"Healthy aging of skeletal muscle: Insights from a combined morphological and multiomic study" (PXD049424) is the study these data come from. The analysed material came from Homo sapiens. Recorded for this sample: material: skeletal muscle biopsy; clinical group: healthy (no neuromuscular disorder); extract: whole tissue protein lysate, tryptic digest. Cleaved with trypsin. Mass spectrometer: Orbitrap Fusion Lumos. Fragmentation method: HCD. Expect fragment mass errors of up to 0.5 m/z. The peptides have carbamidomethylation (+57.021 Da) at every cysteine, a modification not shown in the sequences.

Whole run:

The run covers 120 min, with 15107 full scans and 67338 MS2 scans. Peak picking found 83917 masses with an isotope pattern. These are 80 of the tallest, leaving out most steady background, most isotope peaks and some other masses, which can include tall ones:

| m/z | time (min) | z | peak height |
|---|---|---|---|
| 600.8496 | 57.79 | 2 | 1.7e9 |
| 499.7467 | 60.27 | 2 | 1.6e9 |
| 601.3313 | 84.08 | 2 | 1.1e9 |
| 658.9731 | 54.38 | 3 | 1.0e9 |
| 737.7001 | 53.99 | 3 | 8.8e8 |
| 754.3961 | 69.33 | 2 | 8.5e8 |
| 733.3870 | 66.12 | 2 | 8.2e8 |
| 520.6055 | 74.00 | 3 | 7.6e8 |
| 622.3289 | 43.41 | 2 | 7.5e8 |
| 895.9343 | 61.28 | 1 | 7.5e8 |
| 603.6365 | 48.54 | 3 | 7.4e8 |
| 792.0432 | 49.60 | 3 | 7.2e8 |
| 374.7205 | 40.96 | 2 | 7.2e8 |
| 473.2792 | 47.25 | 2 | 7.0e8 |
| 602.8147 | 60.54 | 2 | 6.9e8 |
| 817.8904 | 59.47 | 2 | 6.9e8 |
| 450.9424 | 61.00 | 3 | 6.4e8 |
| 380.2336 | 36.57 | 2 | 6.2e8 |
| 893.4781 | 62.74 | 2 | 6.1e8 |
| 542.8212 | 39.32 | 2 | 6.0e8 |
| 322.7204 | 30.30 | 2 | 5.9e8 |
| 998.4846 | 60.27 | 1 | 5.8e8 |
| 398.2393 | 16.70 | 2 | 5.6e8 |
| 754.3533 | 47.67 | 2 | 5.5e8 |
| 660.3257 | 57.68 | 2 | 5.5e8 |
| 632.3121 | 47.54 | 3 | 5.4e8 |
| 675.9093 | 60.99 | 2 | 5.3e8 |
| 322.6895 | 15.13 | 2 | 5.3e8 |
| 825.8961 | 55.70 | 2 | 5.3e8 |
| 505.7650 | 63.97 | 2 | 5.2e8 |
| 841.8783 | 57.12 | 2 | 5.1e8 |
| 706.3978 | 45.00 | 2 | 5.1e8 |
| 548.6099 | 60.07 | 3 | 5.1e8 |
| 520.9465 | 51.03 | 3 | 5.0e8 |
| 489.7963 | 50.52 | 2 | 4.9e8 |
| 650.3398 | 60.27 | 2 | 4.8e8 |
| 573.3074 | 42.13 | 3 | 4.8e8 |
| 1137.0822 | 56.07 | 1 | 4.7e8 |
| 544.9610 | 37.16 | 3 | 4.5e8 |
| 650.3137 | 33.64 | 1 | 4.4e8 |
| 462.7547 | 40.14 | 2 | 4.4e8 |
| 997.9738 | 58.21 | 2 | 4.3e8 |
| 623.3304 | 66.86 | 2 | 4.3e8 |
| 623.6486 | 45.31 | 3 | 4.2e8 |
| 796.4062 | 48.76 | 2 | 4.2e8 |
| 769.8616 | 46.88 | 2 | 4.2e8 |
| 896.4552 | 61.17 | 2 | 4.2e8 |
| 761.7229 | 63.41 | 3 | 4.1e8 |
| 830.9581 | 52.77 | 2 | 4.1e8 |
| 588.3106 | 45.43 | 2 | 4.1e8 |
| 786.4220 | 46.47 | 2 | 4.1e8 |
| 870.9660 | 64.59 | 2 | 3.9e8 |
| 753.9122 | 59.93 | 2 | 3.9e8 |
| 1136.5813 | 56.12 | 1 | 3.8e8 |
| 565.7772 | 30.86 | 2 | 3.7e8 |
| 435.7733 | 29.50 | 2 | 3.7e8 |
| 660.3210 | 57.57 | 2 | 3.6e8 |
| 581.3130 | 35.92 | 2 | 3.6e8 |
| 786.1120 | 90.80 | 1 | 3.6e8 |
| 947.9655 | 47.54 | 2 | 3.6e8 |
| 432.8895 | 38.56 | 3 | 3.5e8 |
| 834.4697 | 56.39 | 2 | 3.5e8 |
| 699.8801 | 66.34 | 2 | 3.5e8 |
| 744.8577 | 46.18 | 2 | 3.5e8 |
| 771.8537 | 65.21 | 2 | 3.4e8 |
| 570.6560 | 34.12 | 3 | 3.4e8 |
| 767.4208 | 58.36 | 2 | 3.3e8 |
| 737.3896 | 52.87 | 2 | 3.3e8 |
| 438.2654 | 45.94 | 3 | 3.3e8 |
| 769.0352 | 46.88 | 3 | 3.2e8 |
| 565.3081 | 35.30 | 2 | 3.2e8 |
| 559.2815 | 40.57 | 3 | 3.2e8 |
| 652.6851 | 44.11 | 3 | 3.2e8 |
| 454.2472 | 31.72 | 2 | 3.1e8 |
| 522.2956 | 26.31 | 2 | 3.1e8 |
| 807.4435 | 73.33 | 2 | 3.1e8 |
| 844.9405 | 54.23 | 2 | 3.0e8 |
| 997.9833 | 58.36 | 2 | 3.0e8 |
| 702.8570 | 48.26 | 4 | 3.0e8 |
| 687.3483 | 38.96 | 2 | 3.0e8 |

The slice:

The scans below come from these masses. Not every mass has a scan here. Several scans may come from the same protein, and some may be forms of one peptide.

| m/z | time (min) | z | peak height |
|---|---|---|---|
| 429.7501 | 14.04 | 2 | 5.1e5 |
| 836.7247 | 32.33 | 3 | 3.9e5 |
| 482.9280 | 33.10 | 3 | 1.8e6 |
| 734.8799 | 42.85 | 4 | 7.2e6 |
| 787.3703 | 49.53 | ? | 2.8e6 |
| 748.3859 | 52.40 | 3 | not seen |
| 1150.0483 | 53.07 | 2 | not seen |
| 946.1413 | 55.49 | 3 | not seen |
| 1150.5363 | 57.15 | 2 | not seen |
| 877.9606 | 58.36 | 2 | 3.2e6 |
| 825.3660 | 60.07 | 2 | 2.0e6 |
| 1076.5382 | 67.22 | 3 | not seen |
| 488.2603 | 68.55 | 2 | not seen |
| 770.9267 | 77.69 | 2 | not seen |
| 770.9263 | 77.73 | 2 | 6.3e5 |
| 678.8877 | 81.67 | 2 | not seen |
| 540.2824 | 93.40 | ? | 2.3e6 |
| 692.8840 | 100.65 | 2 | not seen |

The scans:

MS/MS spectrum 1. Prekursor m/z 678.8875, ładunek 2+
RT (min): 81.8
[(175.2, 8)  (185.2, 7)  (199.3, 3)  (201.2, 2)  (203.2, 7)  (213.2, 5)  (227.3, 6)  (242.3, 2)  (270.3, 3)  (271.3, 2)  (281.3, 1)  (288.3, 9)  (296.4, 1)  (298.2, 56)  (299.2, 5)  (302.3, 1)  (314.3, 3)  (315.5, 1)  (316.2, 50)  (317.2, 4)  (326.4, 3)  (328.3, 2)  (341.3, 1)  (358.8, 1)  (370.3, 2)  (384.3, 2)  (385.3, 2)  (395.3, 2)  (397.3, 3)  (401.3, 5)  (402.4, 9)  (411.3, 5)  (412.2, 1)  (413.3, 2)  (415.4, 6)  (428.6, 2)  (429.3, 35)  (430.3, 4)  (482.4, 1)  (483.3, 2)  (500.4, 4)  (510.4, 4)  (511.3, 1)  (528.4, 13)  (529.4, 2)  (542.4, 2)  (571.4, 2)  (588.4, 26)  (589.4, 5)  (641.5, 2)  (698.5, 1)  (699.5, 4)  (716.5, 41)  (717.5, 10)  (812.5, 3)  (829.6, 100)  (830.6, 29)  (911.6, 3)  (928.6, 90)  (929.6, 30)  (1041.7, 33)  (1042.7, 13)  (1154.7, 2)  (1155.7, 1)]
Top candidate: DSLLVIQWNIR
ID confidence: confident, 99%
Protein: Myosin-7 (MYH7, P12883)
Ion assignments:
175.2 → y1
185.2 → b2-H2O
203.2 → b2
270.3 → y2-H2O
288.3 → y2 or a3
298.2 → b3-H2O
316.2 → b3
385.3 → y3-NH3
401.3 → a4
402.4 → y3
411.3 → b4-H2O
412.2 → b4-H2O isotope
415.4 → y6^2+
429.3 → b4
430.3 → b4 isotope
500.4 → a5
510.4 → b5-H2O
511.3 → b5-H2O isotope
528.4 → b5
529.4 → b5 isotope
571.4 → y4-NH3
588.4 → y4
589.4 → y4 isotope
641.5 → b6
699.5 → y5-NH3
716.5 → y5
717.5 → y5 isotope
812.5 → y6-NH3
829.6 → y6
830.6 → y6 isotope
911.6 → y7-NH3
928.6 → y7
929.6 → y7 isotope
1041.7 → y8
1042.7 → y8 isotope

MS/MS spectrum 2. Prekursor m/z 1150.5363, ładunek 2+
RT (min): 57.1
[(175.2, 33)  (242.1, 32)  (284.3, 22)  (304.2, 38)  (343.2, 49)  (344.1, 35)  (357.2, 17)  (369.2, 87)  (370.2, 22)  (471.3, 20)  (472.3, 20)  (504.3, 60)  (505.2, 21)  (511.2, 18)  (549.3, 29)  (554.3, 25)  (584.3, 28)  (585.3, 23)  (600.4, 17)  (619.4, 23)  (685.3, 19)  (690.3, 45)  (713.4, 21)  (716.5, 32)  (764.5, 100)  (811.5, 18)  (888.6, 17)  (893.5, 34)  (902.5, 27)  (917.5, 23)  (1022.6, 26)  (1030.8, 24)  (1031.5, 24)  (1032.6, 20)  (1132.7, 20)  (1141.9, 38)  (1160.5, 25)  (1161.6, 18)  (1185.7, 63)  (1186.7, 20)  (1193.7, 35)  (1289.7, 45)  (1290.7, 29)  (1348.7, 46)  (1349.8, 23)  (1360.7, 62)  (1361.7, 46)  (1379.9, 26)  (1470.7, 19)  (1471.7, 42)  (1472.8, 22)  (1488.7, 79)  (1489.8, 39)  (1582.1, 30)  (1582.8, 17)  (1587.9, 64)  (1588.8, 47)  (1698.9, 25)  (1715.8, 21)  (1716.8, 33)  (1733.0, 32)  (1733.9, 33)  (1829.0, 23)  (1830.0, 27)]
Top candidate: NDLQ[Deamidated]LQVQAEQDNLADAEER
ID confidence: possible, 50%
Lower-ranked matches: NDLQLQ[Deamidated]VQAEQDNLADAEER (unlikely, 25%); NDLQLQVQAEQDNLADAEER via the M+1 peak (unlikely, 10%); N[Deamidated]DLQLQVQAEQDNLADAEER (unlikely, 5%)
Protein: Myosin-7 (MYH7, P12883)
Ion assignments (top candidate):
175.2 → y1
304.2 → y2
343.2 → b3
472.3 → b4
504.3 → y4
505.2 → y4 isotope
619.4 → y5
685.3 → a6
690.3 → y6
713.4 → b6
917.5 → y8
1032.6 → y9
1141.9 → precursor-H2O^2+
1160.5 → y10
1161.6 → y10 isotope
1289.7 → y11
1290.7 → y11 isotope
1360.7 → y12
1361.7 → y12 isotope
1470.7 → y13-H2O
1471.7 → y13-NH3
1472.8 → y13-NH3 isotope
1488.7 → y13
1489.8 → y13 isotope
1587.9 → y14
1588.8 → y14 isotope
1698.9 → y15-NH3
1715.8 → y15
1829.0 → y16
1830.0 → y16 isotope

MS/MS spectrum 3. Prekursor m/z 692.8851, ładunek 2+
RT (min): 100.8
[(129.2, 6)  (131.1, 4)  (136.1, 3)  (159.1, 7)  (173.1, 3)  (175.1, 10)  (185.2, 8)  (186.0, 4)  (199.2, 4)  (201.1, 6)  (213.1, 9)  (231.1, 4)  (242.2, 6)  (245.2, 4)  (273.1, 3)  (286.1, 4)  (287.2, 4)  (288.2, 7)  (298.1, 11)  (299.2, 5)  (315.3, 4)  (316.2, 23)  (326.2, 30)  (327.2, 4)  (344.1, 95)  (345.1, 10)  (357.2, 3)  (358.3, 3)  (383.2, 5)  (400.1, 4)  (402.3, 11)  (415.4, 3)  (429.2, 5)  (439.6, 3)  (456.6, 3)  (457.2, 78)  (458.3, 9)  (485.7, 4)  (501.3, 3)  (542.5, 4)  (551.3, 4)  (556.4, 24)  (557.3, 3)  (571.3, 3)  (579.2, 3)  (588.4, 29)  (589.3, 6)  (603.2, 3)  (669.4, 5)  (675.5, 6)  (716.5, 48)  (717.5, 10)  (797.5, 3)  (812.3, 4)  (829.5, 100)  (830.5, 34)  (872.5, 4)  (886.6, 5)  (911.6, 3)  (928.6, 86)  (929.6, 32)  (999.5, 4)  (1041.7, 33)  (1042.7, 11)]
Relative to scan 1, this peptide measures about 28.00 Da heavier. The peaks in common include that scan's y1, y3, y4, y5, y6, y6^2+, y7 and y8. Moved by the same mass: scan 1's b2 to 231.1, b3 to 344.1, b4 to 457.2, b5 to 556.4, b6 to 669.4.
Top candidate: [Formyl]-DSLLVIQWNIR
ID confidence: likely, 80%
Lower-ranked matches: DS[Formyl]LLVIQWNIR (unlikely, 5%)
The fragments leave the site open.
Protein: Myosin-7 (MYH7, P12883)
Ion assignments (top candidate):
159.1 → imm. W
175.1 → y1
213.1 → b2-H2O
231.1 → b2
288.2 → y2
316.2 → a3
326.2 → b3-H2O
344.1 → b3
402.3 → y3
415.4 → y6^2+
429.2 → a4
457.2 → b4
458.3 → b4 isotope
556.4 → b5
557.3 → b5 isotope
571.3 → y4-NH3
588.4 → y4
589.3 → y4 isotope
669.4 → b6
716.5 → y5
717.5 → y5 isotope
797.5 → b7
829.5 → y6
830.5 → y6 isotope
911.6 → y7-NH3
928.6 → y7
929.6 → y7 isotope
1041.7 → y8
1042.7 → y8 isotope

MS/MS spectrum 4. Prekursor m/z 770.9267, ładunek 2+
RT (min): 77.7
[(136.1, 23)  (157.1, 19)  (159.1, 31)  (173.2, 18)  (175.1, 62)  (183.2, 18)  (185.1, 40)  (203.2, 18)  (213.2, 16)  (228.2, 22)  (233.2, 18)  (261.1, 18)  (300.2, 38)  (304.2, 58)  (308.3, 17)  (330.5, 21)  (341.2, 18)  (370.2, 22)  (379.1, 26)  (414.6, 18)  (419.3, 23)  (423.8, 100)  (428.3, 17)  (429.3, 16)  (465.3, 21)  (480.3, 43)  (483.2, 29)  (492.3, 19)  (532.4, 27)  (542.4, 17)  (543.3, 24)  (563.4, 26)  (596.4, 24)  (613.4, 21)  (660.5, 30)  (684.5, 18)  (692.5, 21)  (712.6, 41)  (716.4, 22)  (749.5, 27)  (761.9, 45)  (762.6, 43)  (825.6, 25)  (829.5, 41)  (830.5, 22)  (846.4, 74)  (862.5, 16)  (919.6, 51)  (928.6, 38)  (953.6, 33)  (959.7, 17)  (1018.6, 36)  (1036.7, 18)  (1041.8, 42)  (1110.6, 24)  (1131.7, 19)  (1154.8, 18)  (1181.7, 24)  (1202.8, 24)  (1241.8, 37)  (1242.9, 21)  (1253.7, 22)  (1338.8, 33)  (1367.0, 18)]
Compared with scan 1, this peptide measures about 184.08 Da heavier. The peaks in common include that scan's y1, y5, y6, y7 and y8. Shifted by that mass: that scan's b4 to 613.4 (b5 here), b5 to 712.6 (b6 here), b6 to 825.6 (b7 here).
Top candidate: [Formyl]-RDSLLVIQWNIR
ID confidence: likely, 80%
Protein: Myosin-7 (MYH7, P12883), if the peptide is right
Ion assignments:
157.1 → a1 or y1-H2O
159.1 → imm. W
175.1 → y1
185.1 → b1
300.2 → b2
370.2 → b3-NH3
483.2 → b4-NH3
596.4 → b5-NH3
613.4 → b5
712.6 → b6
716.4 → y5
761.9 → precursor-H2O^2+
825.6 → b7
829.5 → y6
830.5 → y6 isotope
928.6 → y7
953.6 → b8
1041.8 → y8
1154.8 → y9
1241.8 → y10
1242.9 → y10 isotope
1253.7 → b10

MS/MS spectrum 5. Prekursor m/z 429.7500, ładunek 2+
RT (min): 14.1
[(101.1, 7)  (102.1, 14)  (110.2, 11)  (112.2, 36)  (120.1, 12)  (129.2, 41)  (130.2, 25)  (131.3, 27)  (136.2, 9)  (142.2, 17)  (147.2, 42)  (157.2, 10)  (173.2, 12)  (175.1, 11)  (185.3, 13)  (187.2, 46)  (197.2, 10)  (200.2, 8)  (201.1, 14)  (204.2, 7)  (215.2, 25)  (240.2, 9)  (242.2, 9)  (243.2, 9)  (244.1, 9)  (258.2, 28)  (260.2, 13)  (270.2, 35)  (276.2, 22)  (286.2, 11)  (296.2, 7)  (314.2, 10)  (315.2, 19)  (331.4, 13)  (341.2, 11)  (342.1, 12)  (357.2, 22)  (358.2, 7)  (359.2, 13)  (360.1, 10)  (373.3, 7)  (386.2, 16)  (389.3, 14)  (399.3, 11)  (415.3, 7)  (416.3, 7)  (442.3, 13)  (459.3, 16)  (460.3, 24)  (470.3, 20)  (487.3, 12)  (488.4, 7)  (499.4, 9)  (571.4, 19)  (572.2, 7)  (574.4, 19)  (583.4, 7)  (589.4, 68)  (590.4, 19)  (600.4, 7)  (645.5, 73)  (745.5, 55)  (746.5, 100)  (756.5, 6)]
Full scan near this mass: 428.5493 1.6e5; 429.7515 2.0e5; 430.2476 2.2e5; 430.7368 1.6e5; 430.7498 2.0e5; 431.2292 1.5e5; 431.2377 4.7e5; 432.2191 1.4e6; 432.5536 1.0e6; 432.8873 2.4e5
Top candidate: [Formyl]-LKEALEK
ID confidence: likely, 75%
Lower-ranked matches: LK[Formyl]EALEK (unlikely, 10%)
The fragments leave the site open.
Protein: Myosin-7 (MYH7, P12883) (or a close relative)
Ion assignments (top candidate):
129.2 → y1-H2O
142.2 → b1
147.2 → y1
242.2 → a2
258.2 → y2-H2O
270.2 → b2
276.2 → y2
359.2 → y6^2+
389.3 → y3
399.3 → b3
442.3 → y4-H2O or a4
460.3 → y4
470.3 → b4
571.4 → y5-H2O
572.2 → y5-H2O isotope
583.4 → b5
589.4 → y5
590.4 → y5 isotope

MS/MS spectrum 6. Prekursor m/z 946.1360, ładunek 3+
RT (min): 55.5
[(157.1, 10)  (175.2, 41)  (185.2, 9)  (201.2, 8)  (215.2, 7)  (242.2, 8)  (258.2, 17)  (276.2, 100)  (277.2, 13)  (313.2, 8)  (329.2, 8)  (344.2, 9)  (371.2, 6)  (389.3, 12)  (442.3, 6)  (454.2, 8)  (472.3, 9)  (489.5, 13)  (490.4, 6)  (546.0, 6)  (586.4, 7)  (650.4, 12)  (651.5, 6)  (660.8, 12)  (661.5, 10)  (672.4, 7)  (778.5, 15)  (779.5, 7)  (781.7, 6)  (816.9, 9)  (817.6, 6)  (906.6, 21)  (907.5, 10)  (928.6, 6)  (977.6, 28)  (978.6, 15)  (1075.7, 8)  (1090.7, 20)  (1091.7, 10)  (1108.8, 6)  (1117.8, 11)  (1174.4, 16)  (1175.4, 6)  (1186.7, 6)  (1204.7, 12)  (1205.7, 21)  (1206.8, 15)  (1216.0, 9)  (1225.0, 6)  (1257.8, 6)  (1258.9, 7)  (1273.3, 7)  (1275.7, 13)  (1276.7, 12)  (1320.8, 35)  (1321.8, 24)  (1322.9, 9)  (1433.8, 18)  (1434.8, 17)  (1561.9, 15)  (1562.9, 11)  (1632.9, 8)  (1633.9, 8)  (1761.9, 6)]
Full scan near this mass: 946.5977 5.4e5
Top candidate: ALQEAHQQALDDLQAEEDKVNTLT[Formyl]K
ID confidence: likely, 75%
Lower-ranked matches: ALQEAHQQALDDLQAEEDKVNTLTK[Formyl] (unlikely, 15%)
The fragments leave the site open.
Protein: Myosin-7 (MYH7, P12883)
Ion assignments (top candidate):
157.1 → a2 or b3^2+
185.2 → b2
258.2 → y2-H2O
276.2 → y2
313.2 → b3
371.2 → y3-H2O
389.3 → y3
442.3 → b4
472.3 → y4-H2O
489.5 → b9^2+
546.0 → b10^2+
586.4 → y5-H2O
650.4 → b6
651.5 → b6 isotope
660.8 → b12^2+
778.5 → b7
779.5 → b7 isotope
781.7 → b14^2+
906.6 → b8
907.5 → b8 isotope
928.6 → y8-H2O
977.6 → b9
978.6 → b9 isotope
1075.7 → y9
1090.7 → b10
1091.7 → b10 isotope
1174.4 → b21^2+
1186.7 → y10-H2O
1204.7 → y10
1205.7 → b11
1206.8 → b11 isotope
1225.0 → b22^2+
1257.8 → y11-H2O
1258.9 → y11-NH3
1275.7 → y11
1276.7 → y11 isotope
1320.8 → b12
1321.8 → b12 isotope
1433.8 → b13
1434.8 → b13 isotope
1561.9 → b14
1562.9 → b14 isotope
1632.9 → b15
1633.9 → b15 isotope
1761.9 → b16

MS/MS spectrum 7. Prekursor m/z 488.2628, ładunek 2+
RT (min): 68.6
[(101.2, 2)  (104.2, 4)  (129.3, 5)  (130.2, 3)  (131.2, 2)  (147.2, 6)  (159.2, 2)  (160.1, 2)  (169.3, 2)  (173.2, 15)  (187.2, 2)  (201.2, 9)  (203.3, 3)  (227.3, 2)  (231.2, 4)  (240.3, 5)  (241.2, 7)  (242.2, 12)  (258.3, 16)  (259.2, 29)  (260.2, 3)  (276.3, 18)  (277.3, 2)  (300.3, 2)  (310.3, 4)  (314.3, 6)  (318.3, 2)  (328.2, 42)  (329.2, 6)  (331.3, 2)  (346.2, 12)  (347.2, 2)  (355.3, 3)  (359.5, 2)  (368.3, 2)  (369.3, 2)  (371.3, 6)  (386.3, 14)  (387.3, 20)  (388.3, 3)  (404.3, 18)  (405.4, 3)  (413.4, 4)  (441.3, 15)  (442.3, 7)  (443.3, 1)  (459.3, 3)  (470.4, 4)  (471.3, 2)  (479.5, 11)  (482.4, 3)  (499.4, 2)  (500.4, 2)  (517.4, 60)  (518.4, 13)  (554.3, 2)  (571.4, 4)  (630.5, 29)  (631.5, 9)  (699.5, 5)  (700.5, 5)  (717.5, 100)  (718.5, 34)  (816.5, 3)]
Top candidate: [Formyl]-MVSLLQEK
ID confidence: likely, 75%
Protein: Myosin-7 (MYH7, P12883) (or a close relative), if the peptide is right
Ion assignments:
104.2 → imm. M
129.3 → y1-H2O
147.2 → y1
231.2 → a2
241.2 → b2-H2O
258.3 → y2-H2O
259.2 → b2
276.3 → y2
318.3 → a3
328.2 → b3-H2O
346.2 → b3
386.3 → y3-H2O
387.3 → y3-NH3
388.3 → y3-NH3 isotope
404.3 → y3
405.4 → y3 isotope
441.3 → b4-H2O
459.3 → b4
479.5 → precursor-H2O^2+
499.4 → y4-H2O
517.4 → y4
518.4 → y4 isotope
554.3 → b5-H2O
630.5 → y5
631.5 → y5 isotope
699.5 → y6-H2O
717.5 → y6
718.5 → y6 isotope
816.5 → y7

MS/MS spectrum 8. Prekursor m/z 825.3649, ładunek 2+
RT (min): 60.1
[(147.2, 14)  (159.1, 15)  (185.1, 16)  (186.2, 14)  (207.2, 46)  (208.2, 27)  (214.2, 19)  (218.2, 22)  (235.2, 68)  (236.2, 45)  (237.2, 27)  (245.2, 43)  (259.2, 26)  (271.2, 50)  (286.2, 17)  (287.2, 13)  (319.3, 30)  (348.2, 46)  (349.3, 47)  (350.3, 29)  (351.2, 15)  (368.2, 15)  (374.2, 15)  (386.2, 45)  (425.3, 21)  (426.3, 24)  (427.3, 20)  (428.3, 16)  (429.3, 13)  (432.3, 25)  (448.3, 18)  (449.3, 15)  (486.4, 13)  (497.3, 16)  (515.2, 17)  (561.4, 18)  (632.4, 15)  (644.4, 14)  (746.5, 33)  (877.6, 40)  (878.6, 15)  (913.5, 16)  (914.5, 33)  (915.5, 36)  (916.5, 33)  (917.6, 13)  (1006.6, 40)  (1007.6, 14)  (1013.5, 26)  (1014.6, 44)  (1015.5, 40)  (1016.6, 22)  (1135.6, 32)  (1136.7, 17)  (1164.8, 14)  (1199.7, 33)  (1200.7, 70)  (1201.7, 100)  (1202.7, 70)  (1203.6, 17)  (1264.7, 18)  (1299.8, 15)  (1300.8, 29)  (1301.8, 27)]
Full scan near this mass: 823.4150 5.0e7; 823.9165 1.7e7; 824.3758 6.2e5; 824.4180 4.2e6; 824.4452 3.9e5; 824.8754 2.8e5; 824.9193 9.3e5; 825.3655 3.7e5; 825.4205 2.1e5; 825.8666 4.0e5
Top candidate: [Formyl]-LEDEEEMNAELTAK
ID confidence: likely, 80%
Protein: Myosin-7 (MYH7, P12883) (or a close relative), if the peptide is right
Ion assignments:
147.2 → y1
218.2 → y2
271.2 → b2
319.3 → y3
368.2 → b3-H2O
386.2 → b3
432.3 → y4
497.3 → b4-H2O
515.2 → b4
561.4 → y5
632.4 → y6
644.4 → b5
746.5 → y7
877.6 → y8
878.6 → y8 isotope
1006.6 → y9
1007.6 → y9 isotope
1135.6 → y10
1136.7 → y10 isotope
1264.7 → y11

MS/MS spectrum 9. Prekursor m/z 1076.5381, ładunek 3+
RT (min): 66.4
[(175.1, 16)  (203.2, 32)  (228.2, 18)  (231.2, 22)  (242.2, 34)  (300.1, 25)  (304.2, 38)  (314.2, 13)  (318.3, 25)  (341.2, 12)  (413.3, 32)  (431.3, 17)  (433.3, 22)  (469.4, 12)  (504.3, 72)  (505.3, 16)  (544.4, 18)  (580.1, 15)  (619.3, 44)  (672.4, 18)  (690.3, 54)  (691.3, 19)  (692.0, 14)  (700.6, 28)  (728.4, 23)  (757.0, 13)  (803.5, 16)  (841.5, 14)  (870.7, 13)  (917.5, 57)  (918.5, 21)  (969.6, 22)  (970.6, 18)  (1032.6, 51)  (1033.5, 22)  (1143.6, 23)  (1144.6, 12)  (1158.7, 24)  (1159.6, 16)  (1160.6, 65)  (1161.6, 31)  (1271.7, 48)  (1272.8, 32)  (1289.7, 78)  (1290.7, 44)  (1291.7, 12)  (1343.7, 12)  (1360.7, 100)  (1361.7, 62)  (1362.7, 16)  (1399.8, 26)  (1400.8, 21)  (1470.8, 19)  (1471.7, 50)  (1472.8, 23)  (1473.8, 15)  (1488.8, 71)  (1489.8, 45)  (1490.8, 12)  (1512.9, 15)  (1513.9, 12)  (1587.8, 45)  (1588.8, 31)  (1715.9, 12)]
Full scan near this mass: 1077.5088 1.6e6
Top candidate: MVSLLQEKNDLQLQVQAEQDNLADAEER
ID confidence: confident, 99%
Protein: Myosin-7 (MYH7, P12883)
Ion assignments:
175.1 → y1
203.2 → a2
231.2 → b2
300.1 → b3-H2O
304.2 → y2
318.3 → b3
413.3 → b4-H2O
431.3 → b4
433.3 → y3
504.3 → y4
505.3 → y4 isotope
544.4 → b5
580.1 → b10^2+
619.3 → y5
672.4 → b6
690.3 → y6
691.3 → y6 isotope
700.6 → b12^2+
757.0 → b13^2+
803.5 → y7
870.7 → b15^2+
917.5 → y8
918.5 → y8 isotope
1032.6 → y9
1033.5 → y9 isotope
1143.6 → y10-NH3
1144.6 → y10-NH3 isotope
1158.7 → b10
1159.6 → b10 isotope
1160.6 → y10
1161.6 → y10 isotope
1271.7 → b11
1272.8 → b11 isotope
1289.7 → y11
1290.7 → y11 isotope
1343.7 → y12-NH3
1360.7 → y12
1361.7 → y12 isotope
1399.8 → b12
1400.8 → b12 isotope
1470.8 → y13-H2O
1471.7 → y13-NH3
1472.8 → y13-NH3 isotope
1488.8 → y13
1489.8 → y13 isotope
1512.9 → b13
1513.9 → b13 isotope
1587.8 → y14
1588.8 → y14 isotope
1715.9 → y15

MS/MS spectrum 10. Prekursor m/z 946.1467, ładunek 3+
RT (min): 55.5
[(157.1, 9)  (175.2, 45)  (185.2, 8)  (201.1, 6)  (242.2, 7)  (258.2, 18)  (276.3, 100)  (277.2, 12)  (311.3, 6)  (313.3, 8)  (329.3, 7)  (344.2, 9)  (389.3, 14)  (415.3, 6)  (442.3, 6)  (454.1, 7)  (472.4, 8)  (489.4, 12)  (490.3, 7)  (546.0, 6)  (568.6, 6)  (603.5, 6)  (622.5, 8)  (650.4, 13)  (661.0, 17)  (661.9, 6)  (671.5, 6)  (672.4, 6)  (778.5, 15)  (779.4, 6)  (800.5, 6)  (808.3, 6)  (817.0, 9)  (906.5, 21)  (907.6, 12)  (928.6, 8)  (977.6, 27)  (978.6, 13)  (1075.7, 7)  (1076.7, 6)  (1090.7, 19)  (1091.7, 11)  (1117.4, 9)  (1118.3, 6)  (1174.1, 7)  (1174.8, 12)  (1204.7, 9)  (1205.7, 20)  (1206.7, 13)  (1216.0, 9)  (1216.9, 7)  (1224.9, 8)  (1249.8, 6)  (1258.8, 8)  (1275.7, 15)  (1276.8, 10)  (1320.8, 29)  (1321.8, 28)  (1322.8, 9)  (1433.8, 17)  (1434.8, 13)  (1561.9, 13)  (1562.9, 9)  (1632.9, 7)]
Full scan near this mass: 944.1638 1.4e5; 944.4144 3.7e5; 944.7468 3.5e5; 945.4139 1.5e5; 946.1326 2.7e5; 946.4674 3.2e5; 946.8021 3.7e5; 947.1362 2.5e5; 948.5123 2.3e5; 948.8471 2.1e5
Top candidate: ALQEAHQQALDDLQAEEDKVNTLT[Formyl]K
ID confidence: possible, 50%
Lower-ranked matches: ALQEAHQQALDDLQAEEDKVNTLTK[Formyl] (unlikely, 35%)
The fragments leave the site open.
Protein: Myosin-7 (MYH7, P12883)
Ion assignments (top candidate):
157.1 → a2 or b3^2+
185.2 → b2
258.2 → y2-H2O
276.3 → y2
313.3 → b3
389.3 → y3
442.3 → b4
454.1 → b8^2+
472.4 → y4-H2O
489.4 → b9^2+
546.0 → b10^2+
622.5 → a6
650.4 → b6
661.0 → b12^2+
778.5 → b7
779.4 → b7 isotope
906.5 → b8
907.6 → b8 isotope
928.6 → y8-H2O
977.6 → b9
978.6 → b9 isotope
1075.7 → y9
1076.7 → y9 isotope
1090.7 → b10
1091.7 → b10 isotope
1117.4 → b20^2+
1174.1 → b21^2+
1204.7 → y10
1205.7 → b11
1206.7 → b11 isotope
1224.9 → b22^2+
1275.7 → y11
1276.8 → y11 isotope
1320.8 → b12
1321.8 → b12 isotope
1433.8 → b13
1434.8 → b13 isotope
1561.9 → b14
1562.9 → b14 isotope
1632.9 → b15

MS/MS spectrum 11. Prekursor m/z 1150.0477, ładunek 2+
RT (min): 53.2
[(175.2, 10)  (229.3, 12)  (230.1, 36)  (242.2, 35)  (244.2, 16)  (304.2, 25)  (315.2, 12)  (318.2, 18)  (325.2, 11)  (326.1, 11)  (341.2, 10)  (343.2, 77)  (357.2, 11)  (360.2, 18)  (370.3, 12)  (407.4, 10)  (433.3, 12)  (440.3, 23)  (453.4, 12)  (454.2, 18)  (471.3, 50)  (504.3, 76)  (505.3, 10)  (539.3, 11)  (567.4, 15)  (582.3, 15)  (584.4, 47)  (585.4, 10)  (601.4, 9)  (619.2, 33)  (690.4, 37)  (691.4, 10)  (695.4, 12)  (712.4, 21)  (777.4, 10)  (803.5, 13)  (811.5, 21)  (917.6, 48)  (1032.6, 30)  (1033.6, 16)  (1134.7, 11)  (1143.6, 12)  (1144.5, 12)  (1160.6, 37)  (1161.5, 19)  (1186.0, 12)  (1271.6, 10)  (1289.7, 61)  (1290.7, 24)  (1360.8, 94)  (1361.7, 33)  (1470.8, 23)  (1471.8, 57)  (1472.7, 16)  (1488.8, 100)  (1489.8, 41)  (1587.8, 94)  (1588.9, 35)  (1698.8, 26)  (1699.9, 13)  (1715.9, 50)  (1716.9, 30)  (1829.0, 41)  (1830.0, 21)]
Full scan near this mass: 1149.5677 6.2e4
Against scan 9, the neutral mass is about 928.51 Da lighter. Recurring here: scan 9's y8, y9, y10, y11, y12, y13, y14 and y15. Shifted by that mass: that scan's b10 to 230.1 (b2 here), b11 to 343.2 (b3 here), b12 to 471.3 (b4 here), b13 to 584.4 (b5 here).
Top candidate: NDLQLQVQAEQDNLADAEER
ID confidence: confident, 99%
Protein: Myosin-7 (MYH7, P12883)
Ion assignments:
175.2 → y1
230.1 → b2
304.2 → y2
315.2 → a3
325.2 → b3-H2O
326.1 → b3-NH3
343.2 → b3
433.3 → y3
453.4 → b4-H2O
454.2 → b4-NH3
471.3 → b4
504.3 → y4
505.3 → y4 isotope
567.4 → b5-NH3
584.4 → b5
585.4 → b5 isotope
601.4 → y5-H2O
619.2 → y5
690.4 → y6
691.4 → y6 isotope
695.4 → b6-NH3
712.4 → b6
803.5 → y7
811.5 → b7
917.6 → y8
1032.6 → y9
1033.6 → y9 isotope
1143.6 → y10-NH3
1160.6 → y10
1161.5 → y10 isotope
1271.6 → y11-H2O
1289.7 → y11
1290.7 → y11 isotope
1360.8 → y12
1361.7 → y12 isotope
1470.8 → y13-H2O
1471.8 → y13-NH3
1472.7 → y13-NH3 isotope
1488.8 → y13
1489.8 → y13 isotope
1587.8 → y14
1588.9 → y14 isotope
1698.8 → y15-NH3
1699.9 → y15-NH3 isotope
1715.9 → y15
1716.9 → y15 isotope
1829.0 → y16
1830.0 → y16 isotope

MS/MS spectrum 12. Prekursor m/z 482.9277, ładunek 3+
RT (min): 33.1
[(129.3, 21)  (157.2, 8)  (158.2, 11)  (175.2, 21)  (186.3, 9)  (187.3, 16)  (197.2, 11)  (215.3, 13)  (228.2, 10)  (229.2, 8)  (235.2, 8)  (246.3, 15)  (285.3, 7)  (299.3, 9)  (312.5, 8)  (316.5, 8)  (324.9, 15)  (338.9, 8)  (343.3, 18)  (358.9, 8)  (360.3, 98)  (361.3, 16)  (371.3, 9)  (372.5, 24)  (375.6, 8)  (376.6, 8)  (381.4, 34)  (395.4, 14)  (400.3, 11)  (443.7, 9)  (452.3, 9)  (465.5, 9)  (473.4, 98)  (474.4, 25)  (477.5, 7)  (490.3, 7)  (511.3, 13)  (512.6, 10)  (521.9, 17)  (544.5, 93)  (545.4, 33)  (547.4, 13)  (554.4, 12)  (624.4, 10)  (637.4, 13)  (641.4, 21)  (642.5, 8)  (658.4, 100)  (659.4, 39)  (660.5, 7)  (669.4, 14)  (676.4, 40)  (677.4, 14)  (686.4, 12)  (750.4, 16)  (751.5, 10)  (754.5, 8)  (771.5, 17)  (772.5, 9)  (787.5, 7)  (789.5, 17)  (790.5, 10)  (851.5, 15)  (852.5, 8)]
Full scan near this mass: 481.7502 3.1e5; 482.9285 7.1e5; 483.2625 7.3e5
Top candidate: [Formyl]-KKDFELNALNAR
ID confidence: unlikely, 35%
Lower-ranked matches: KK[Formyl]DFELNALNAR (unlikely, 35%); K[Formyl]KDFELNALNAR (unlikely, 20%)
The fragments leave the site open.
Protein: Myosin-7 (MYH7, P12883)
Ion assignments (top candidate):
129.3 → a1
158.2 → y1-NH3
175.2 → y1
228.2 → y2-H2O
246.3 → y2
285.3 → b2
338.9 → b5^2+
343.3 → y3-NH3
360.3 → y3
361.3 → y3 isotope
395.4 → b6^2+
400.3 → b3
452.3 → b7^2+
473.4 → y4
474.4 → y4 isotope
544.5 → y5
545.4 → y5 isotope
547.4 → b4
641.4 → y6-NH3
642.5 → y6-NH3 isotope
658.4 → y6
659.4 → y6 isotope
676.4 → b5
677.4 → b5 isotope
754.5 → y7-NH3
771.5 → y7 or b6-H2O
789.5 → b6
790.5 → b6 isotope

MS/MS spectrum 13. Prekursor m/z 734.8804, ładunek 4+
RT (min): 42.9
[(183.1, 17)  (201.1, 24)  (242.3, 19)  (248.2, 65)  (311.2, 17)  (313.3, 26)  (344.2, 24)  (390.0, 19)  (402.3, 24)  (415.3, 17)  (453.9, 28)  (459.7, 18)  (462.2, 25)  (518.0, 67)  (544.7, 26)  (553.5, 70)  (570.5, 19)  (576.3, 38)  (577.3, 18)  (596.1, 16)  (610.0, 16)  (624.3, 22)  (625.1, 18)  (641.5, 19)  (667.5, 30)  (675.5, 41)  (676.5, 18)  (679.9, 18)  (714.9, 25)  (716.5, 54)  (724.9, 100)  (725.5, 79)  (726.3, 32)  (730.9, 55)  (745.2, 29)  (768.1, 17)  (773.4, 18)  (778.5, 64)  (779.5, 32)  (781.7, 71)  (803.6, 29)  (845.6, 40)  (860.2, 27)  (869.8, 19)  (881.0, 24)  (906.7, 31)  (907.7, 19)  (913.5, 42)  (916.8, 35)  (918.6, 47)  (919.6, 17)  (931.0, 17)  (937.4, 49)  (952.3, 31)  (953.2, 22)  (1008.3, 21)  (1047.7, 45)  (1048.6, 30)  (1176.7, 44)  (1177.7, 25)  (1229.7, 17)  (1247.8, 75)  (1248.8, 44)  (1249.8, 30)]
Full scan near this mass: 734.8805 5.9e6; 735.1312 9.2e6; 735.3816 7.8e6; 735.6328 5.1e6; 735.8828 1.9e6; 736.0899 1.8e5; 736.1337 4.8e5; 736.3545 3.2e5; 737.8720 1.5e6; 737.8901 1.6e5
Top candidate: KALQEAHQQALDDLQAEEDKVNTLTK
ID confidence: confident, 99%
Protein: Myosin-7 (MYH7, P12883)
Ion assignments:
183.1 → b2-NH3
248.2 → y2
313.3 → b3
390.0 → b7^2+
402.3 → y7^2+
453.9 → b8^2+
462.2 → y4
518.0 → b9^2+
553.5 → b10^2+
570.5 → b5
576.3 → y5
577.3 → y5 isotope
610.0 → b11^2+
624.3 → b6-NH3 or y11^2+
641.5 → b6
667.5 → b12^2+
675.5 → y6
676.5 → y6 isotope
724.9 → b13^2+
745.2 → y13^2+
778.5 → b7
779.5 → b7 isotope
781.7 → b14^2+
803.6 → y7
845.6 → b15^2+
860.2 → y15^2+
881.0 → b16^2+
913.5 → y24^3+
916.8 → y16^2+
918.6 → y8
919.6 → y8 isotope
931.0 → b25^3+ or y25-H2O^3+
952.3 → y17^2+
1047.7 → y9
1048.6 → y9 isotope
1176.7 → y10
1177.7 → y10 isotope
1247.8 → y11

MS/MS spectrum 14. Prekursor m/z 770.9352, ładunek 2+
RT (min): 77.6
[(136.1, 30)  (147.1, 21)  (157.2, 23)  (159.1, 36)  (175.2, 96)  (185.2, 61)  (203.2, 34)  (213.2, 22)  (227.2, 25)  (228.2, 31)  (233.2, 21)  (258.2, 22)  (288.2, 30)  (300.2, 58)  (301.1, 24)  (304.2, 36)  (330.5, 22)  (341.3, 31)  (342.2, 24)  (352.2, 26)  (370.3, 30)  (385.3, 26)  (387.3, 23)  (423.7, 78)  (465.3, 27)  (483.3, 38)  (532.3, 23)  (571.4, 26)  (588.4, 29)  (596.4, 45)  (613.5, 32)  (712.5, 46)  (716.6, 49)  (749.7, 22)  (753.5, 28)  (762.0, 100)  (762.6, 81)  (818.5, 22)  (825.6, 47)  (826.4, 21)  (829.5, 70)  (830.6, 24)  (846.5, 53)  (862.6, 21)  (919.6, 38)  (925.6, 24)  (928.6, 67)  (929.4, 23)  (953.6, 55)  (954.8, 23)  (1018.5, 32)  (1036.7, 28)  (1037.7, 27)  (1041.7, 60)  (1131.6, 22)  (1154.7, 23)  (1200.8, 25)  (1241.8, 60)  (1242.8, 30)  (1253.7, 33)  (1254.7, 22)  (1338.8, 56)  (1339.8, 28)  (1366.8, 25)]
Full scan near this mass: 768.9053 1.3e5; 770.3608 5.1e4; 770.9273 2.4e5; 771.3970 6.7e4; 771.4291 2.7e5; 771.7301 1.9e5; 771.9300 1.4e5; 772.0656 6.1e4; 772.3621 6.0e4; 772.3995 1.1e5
Relative to scan 1, the neutral mass is about 184.10 Da heavier. The peaks in common include that scan's y1, y4, y5, y6, y7 and y8. Shifted by that mass: that scan's b2 to 387.3 (b3 here), b4 to 613.5 (b5 here), b5 to 712.5 (b6 here), b6 to 825.6 (b7 here).
Top candidate: [Formyl]-RDSLLVIQWNIR
ID confidence: probable, 90%
Protein: Myosin-7 (MYH7, P12883)
Ion assignments:
157.2 → a1 or y1-H2O
159.1 → imm. W
175.2 → y1
185.2 → b1
288.2 → y2
300.2 → b2
370.3 → b3-NH3
385.3 → y3-NH3
387.3 → b3
483.3 → b4-NH3
571.4 → y4-NH3
588.4 → y4
596.4 → b5-NH3
613.5 → b5
712.5 → b6
716.6 → y5
762.0 → precursor-H2O^2+
825.6 → b7
826.4 → b7 isotope
829.5 → y6
830.6 → y6 isotope
925.6 → a8
928.6 → y7
929.4 → y7 isotope
953.6 → b8
954.8 → b8 isotope
1041.7 → y8
1154.7 → y9
1241.8 → y10
1242.8 → y10 isotope
1253.7 → b10
1254.7 → b10 isotope
1366.8 → b11

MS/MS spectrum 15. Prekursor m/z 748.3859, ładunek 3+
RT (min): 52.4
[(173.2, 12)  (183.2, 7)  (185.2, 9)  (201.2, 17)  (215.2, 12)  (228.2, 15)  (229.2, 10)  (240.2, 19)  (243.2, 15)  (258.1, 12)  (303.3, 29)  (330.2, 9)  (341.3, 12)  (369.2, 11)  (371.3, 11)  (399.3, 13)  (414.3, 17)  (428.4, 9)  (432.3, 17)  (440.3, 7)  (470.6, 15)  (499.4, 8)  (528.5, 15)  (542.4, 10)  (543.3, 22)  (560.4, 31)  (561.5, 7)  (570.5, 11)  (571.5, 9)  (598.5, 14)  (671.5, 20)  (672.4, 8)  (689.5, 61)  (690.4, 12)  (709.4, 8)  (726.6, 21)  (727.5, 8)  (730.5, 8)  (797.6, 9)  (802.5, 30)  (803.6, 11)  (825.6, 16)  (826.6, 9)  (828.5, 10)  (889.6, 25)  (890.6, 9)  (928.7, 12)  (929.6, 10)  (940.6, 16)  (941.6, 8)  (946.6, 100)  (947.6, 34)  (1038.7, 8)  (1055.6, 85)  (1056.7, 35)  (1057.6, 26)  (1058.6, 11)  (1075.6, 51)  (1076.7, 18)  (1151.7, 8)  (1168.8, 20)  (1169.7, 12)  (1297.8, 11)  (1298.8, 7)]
Top candidate: VKLEQQVDDLEGSLEQEK[Formyl]K
ID confidence: probable, 90%
Protein: Myosin-7 (MYH7, P12883) (or a close relative)
Ion assignments:
228.2 → b2
303.3 → y2
341.3 → b3
432.3 → y3
528.5 → b9^2+
542.4 → y4-H2O
543.3 → y4-NH3
560.4 → y4
561.5 → y4 isotope
598.5 → b5
671.5 → y5-H2O
689.5 → y5
690.4 → y5 isotope
726.6 → b6
727.5 → b6 isotope
797.6 → a7
802.5 → y6
803.6 → y6 isotope
825.6 → b7
826.6 → b7 isotope
889.6 → y7
890.6 → y7 isotope
940.6 → b8
941.6 → b8 isotope
946.6 → y8
947.6 → y8 isotope
1038.7 → b9-NH3
1055.6 → b9
1056.7 → b9 isotope
1075.6 → y9
1076.7 → y9 isotope
1151.7 → b10-NH3
1168.8 → b10
1169.7 → b10 isotope
1297.8 → b11
1298.8 → b11 isotope

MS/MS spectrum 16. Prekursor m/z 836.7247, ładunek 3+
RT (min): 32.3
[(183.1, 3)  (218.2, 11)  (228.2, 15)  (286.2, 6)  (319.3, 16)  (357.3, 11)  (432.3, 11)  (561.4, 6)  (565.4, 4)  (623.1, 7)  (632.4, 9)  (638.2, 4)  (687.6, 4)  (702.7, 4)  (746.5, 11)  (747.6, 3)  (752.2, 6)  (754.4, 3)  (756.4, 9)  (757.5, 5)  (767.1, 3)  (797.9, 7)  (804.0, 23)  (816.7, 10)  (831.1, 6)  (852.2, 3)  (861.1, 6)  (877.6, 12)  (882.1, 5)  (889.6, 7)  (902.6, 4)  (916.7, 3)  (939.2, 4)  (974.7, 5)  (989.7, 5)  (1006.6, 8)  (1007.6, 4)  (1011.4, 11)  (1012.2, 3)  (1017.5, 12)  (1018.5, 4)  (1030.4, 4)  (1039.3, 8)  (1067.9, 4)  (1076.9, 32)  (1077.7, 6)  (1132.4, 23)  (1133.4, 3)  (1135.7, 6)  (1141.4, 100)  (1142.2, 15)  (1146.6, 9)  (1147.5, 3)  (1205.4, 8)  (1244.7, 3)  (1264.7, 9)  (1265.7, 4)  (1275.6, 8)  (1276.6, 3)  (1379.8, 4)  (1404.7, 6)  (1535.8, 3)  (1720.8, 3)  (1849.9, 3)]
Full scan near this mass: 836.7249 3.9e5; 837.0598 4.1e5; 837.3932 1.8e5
Top candidate: VKEMNERLEDEEEMNAELTAK
ID confidence: confident, 99%
Protein: Myosin-7 (MYH7, P12883) (or a close relative)
Ion assignments:
218.2 → y2
228.2 → b2
319.3 → y3
357.3 → b3
432.3 → y4
561.4 → y5
565.4 → b9^2+
623.1 → b10^2+
632.4 → y6
687.6 → b11^2+
746.5 → y7
747.6 → y7 isotope
752.2 → b12^2+
804.0 → y20^3+
816.7 → b13^2+
877.6 → y8
882.1 → b14^2+
889.6 → y15^2+
939.2 → b15^2+
974.7 → b16^2+
1006.6 → y9
1007.6 → y9 isotope
1011.4 → y17^2+
1039.3 → b17^2+
1076.9 → y18^2+
1132.4 → y19-H2O^2+ or y19-NH3^2+
1135.7 → y10
1141.4 → y19^2+
1205.4 → y20^2+
1244.7 → b10
1264.7 → y11
1265.7 → y11 isotope
1379.8 → y12

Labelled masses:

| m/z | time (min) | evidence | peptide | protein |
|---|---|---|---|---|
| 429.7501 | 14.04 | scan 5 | [Formyl]-LKEALEK (site uncertain) | MYH7 (or a close relative) |
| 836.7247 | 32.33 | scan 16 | VKEMNERLEDEEEMNAELTAK | MYH7 (or a close relative) |
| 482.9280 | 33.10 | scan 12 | [Formyl]-KKDFELNALNAR (site uncertain) | MYH7 |
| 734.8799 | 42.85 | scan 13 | KALQEAHQQALDDLQAEEDKVNTLTK | MYH7 |
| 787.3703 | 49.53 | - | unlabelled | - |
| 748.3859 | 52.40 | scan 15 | VKLEQQVDDLEGSLEQEK[Formyl]K | MYH7 (or a close relative) |
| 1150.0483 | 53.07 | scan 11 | NDLQLQVQAEQDNLADAEER | MYH7 |
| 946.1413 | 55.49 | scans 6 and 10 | ALQEAHQQALDDLQAEEDKVNTLT[Formyl]K (site uncertain) | MYH7 |
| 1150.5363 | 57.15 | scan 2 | NDLQ[Deamidated]LQVQAEQDNLADAEER (modification uncertain) | MYH7 |
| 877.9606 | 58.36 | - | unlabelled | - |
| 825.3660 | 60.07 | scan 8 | [Formyl]-LEDEEEMNAELTAK (uncertain) | MYH7 (or a close relative), if the peptide is right |
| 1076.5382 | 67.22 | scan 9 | MVSLLQEKNDLQLQVQAEQDNLADAEER | MYH7 |
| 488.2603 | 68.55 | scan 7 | [Formyl]-MVSLLQEK (uncertain) | MYH7 (or a close relative), if the peptide is right |
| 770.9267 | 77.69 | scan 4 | [Formyl]-RDSLLVIQWNIR (uncertain) | MYH7, if the peptide is right |
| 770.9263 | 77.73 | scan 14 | [Formyl]-RDSLLVIQWNIR | MYH7 |
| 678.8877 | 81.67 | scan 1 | DSLLVIQWNIR | MYH7 |
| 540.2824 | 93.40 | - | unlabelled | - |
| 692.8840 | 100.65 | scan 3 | [Formyl]-DSLLVIQWNIR (site uncertain) | MYH7 |

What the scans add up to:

- Scans 1, 2, 3, 5, 6, 9, 10, 11, 12, 13, 14, 15 and 16: 10 peptides of Myosin-7 (MYH7, P12883). These scans cover residues 808-819, 859-865, 877-904, 919-939, 997-1022, 1025-1043 and 1082-1093 of its 1935 residues. 3 of the peptides could also come from a close relative. Scans 4, 7 and 8 may belong here too.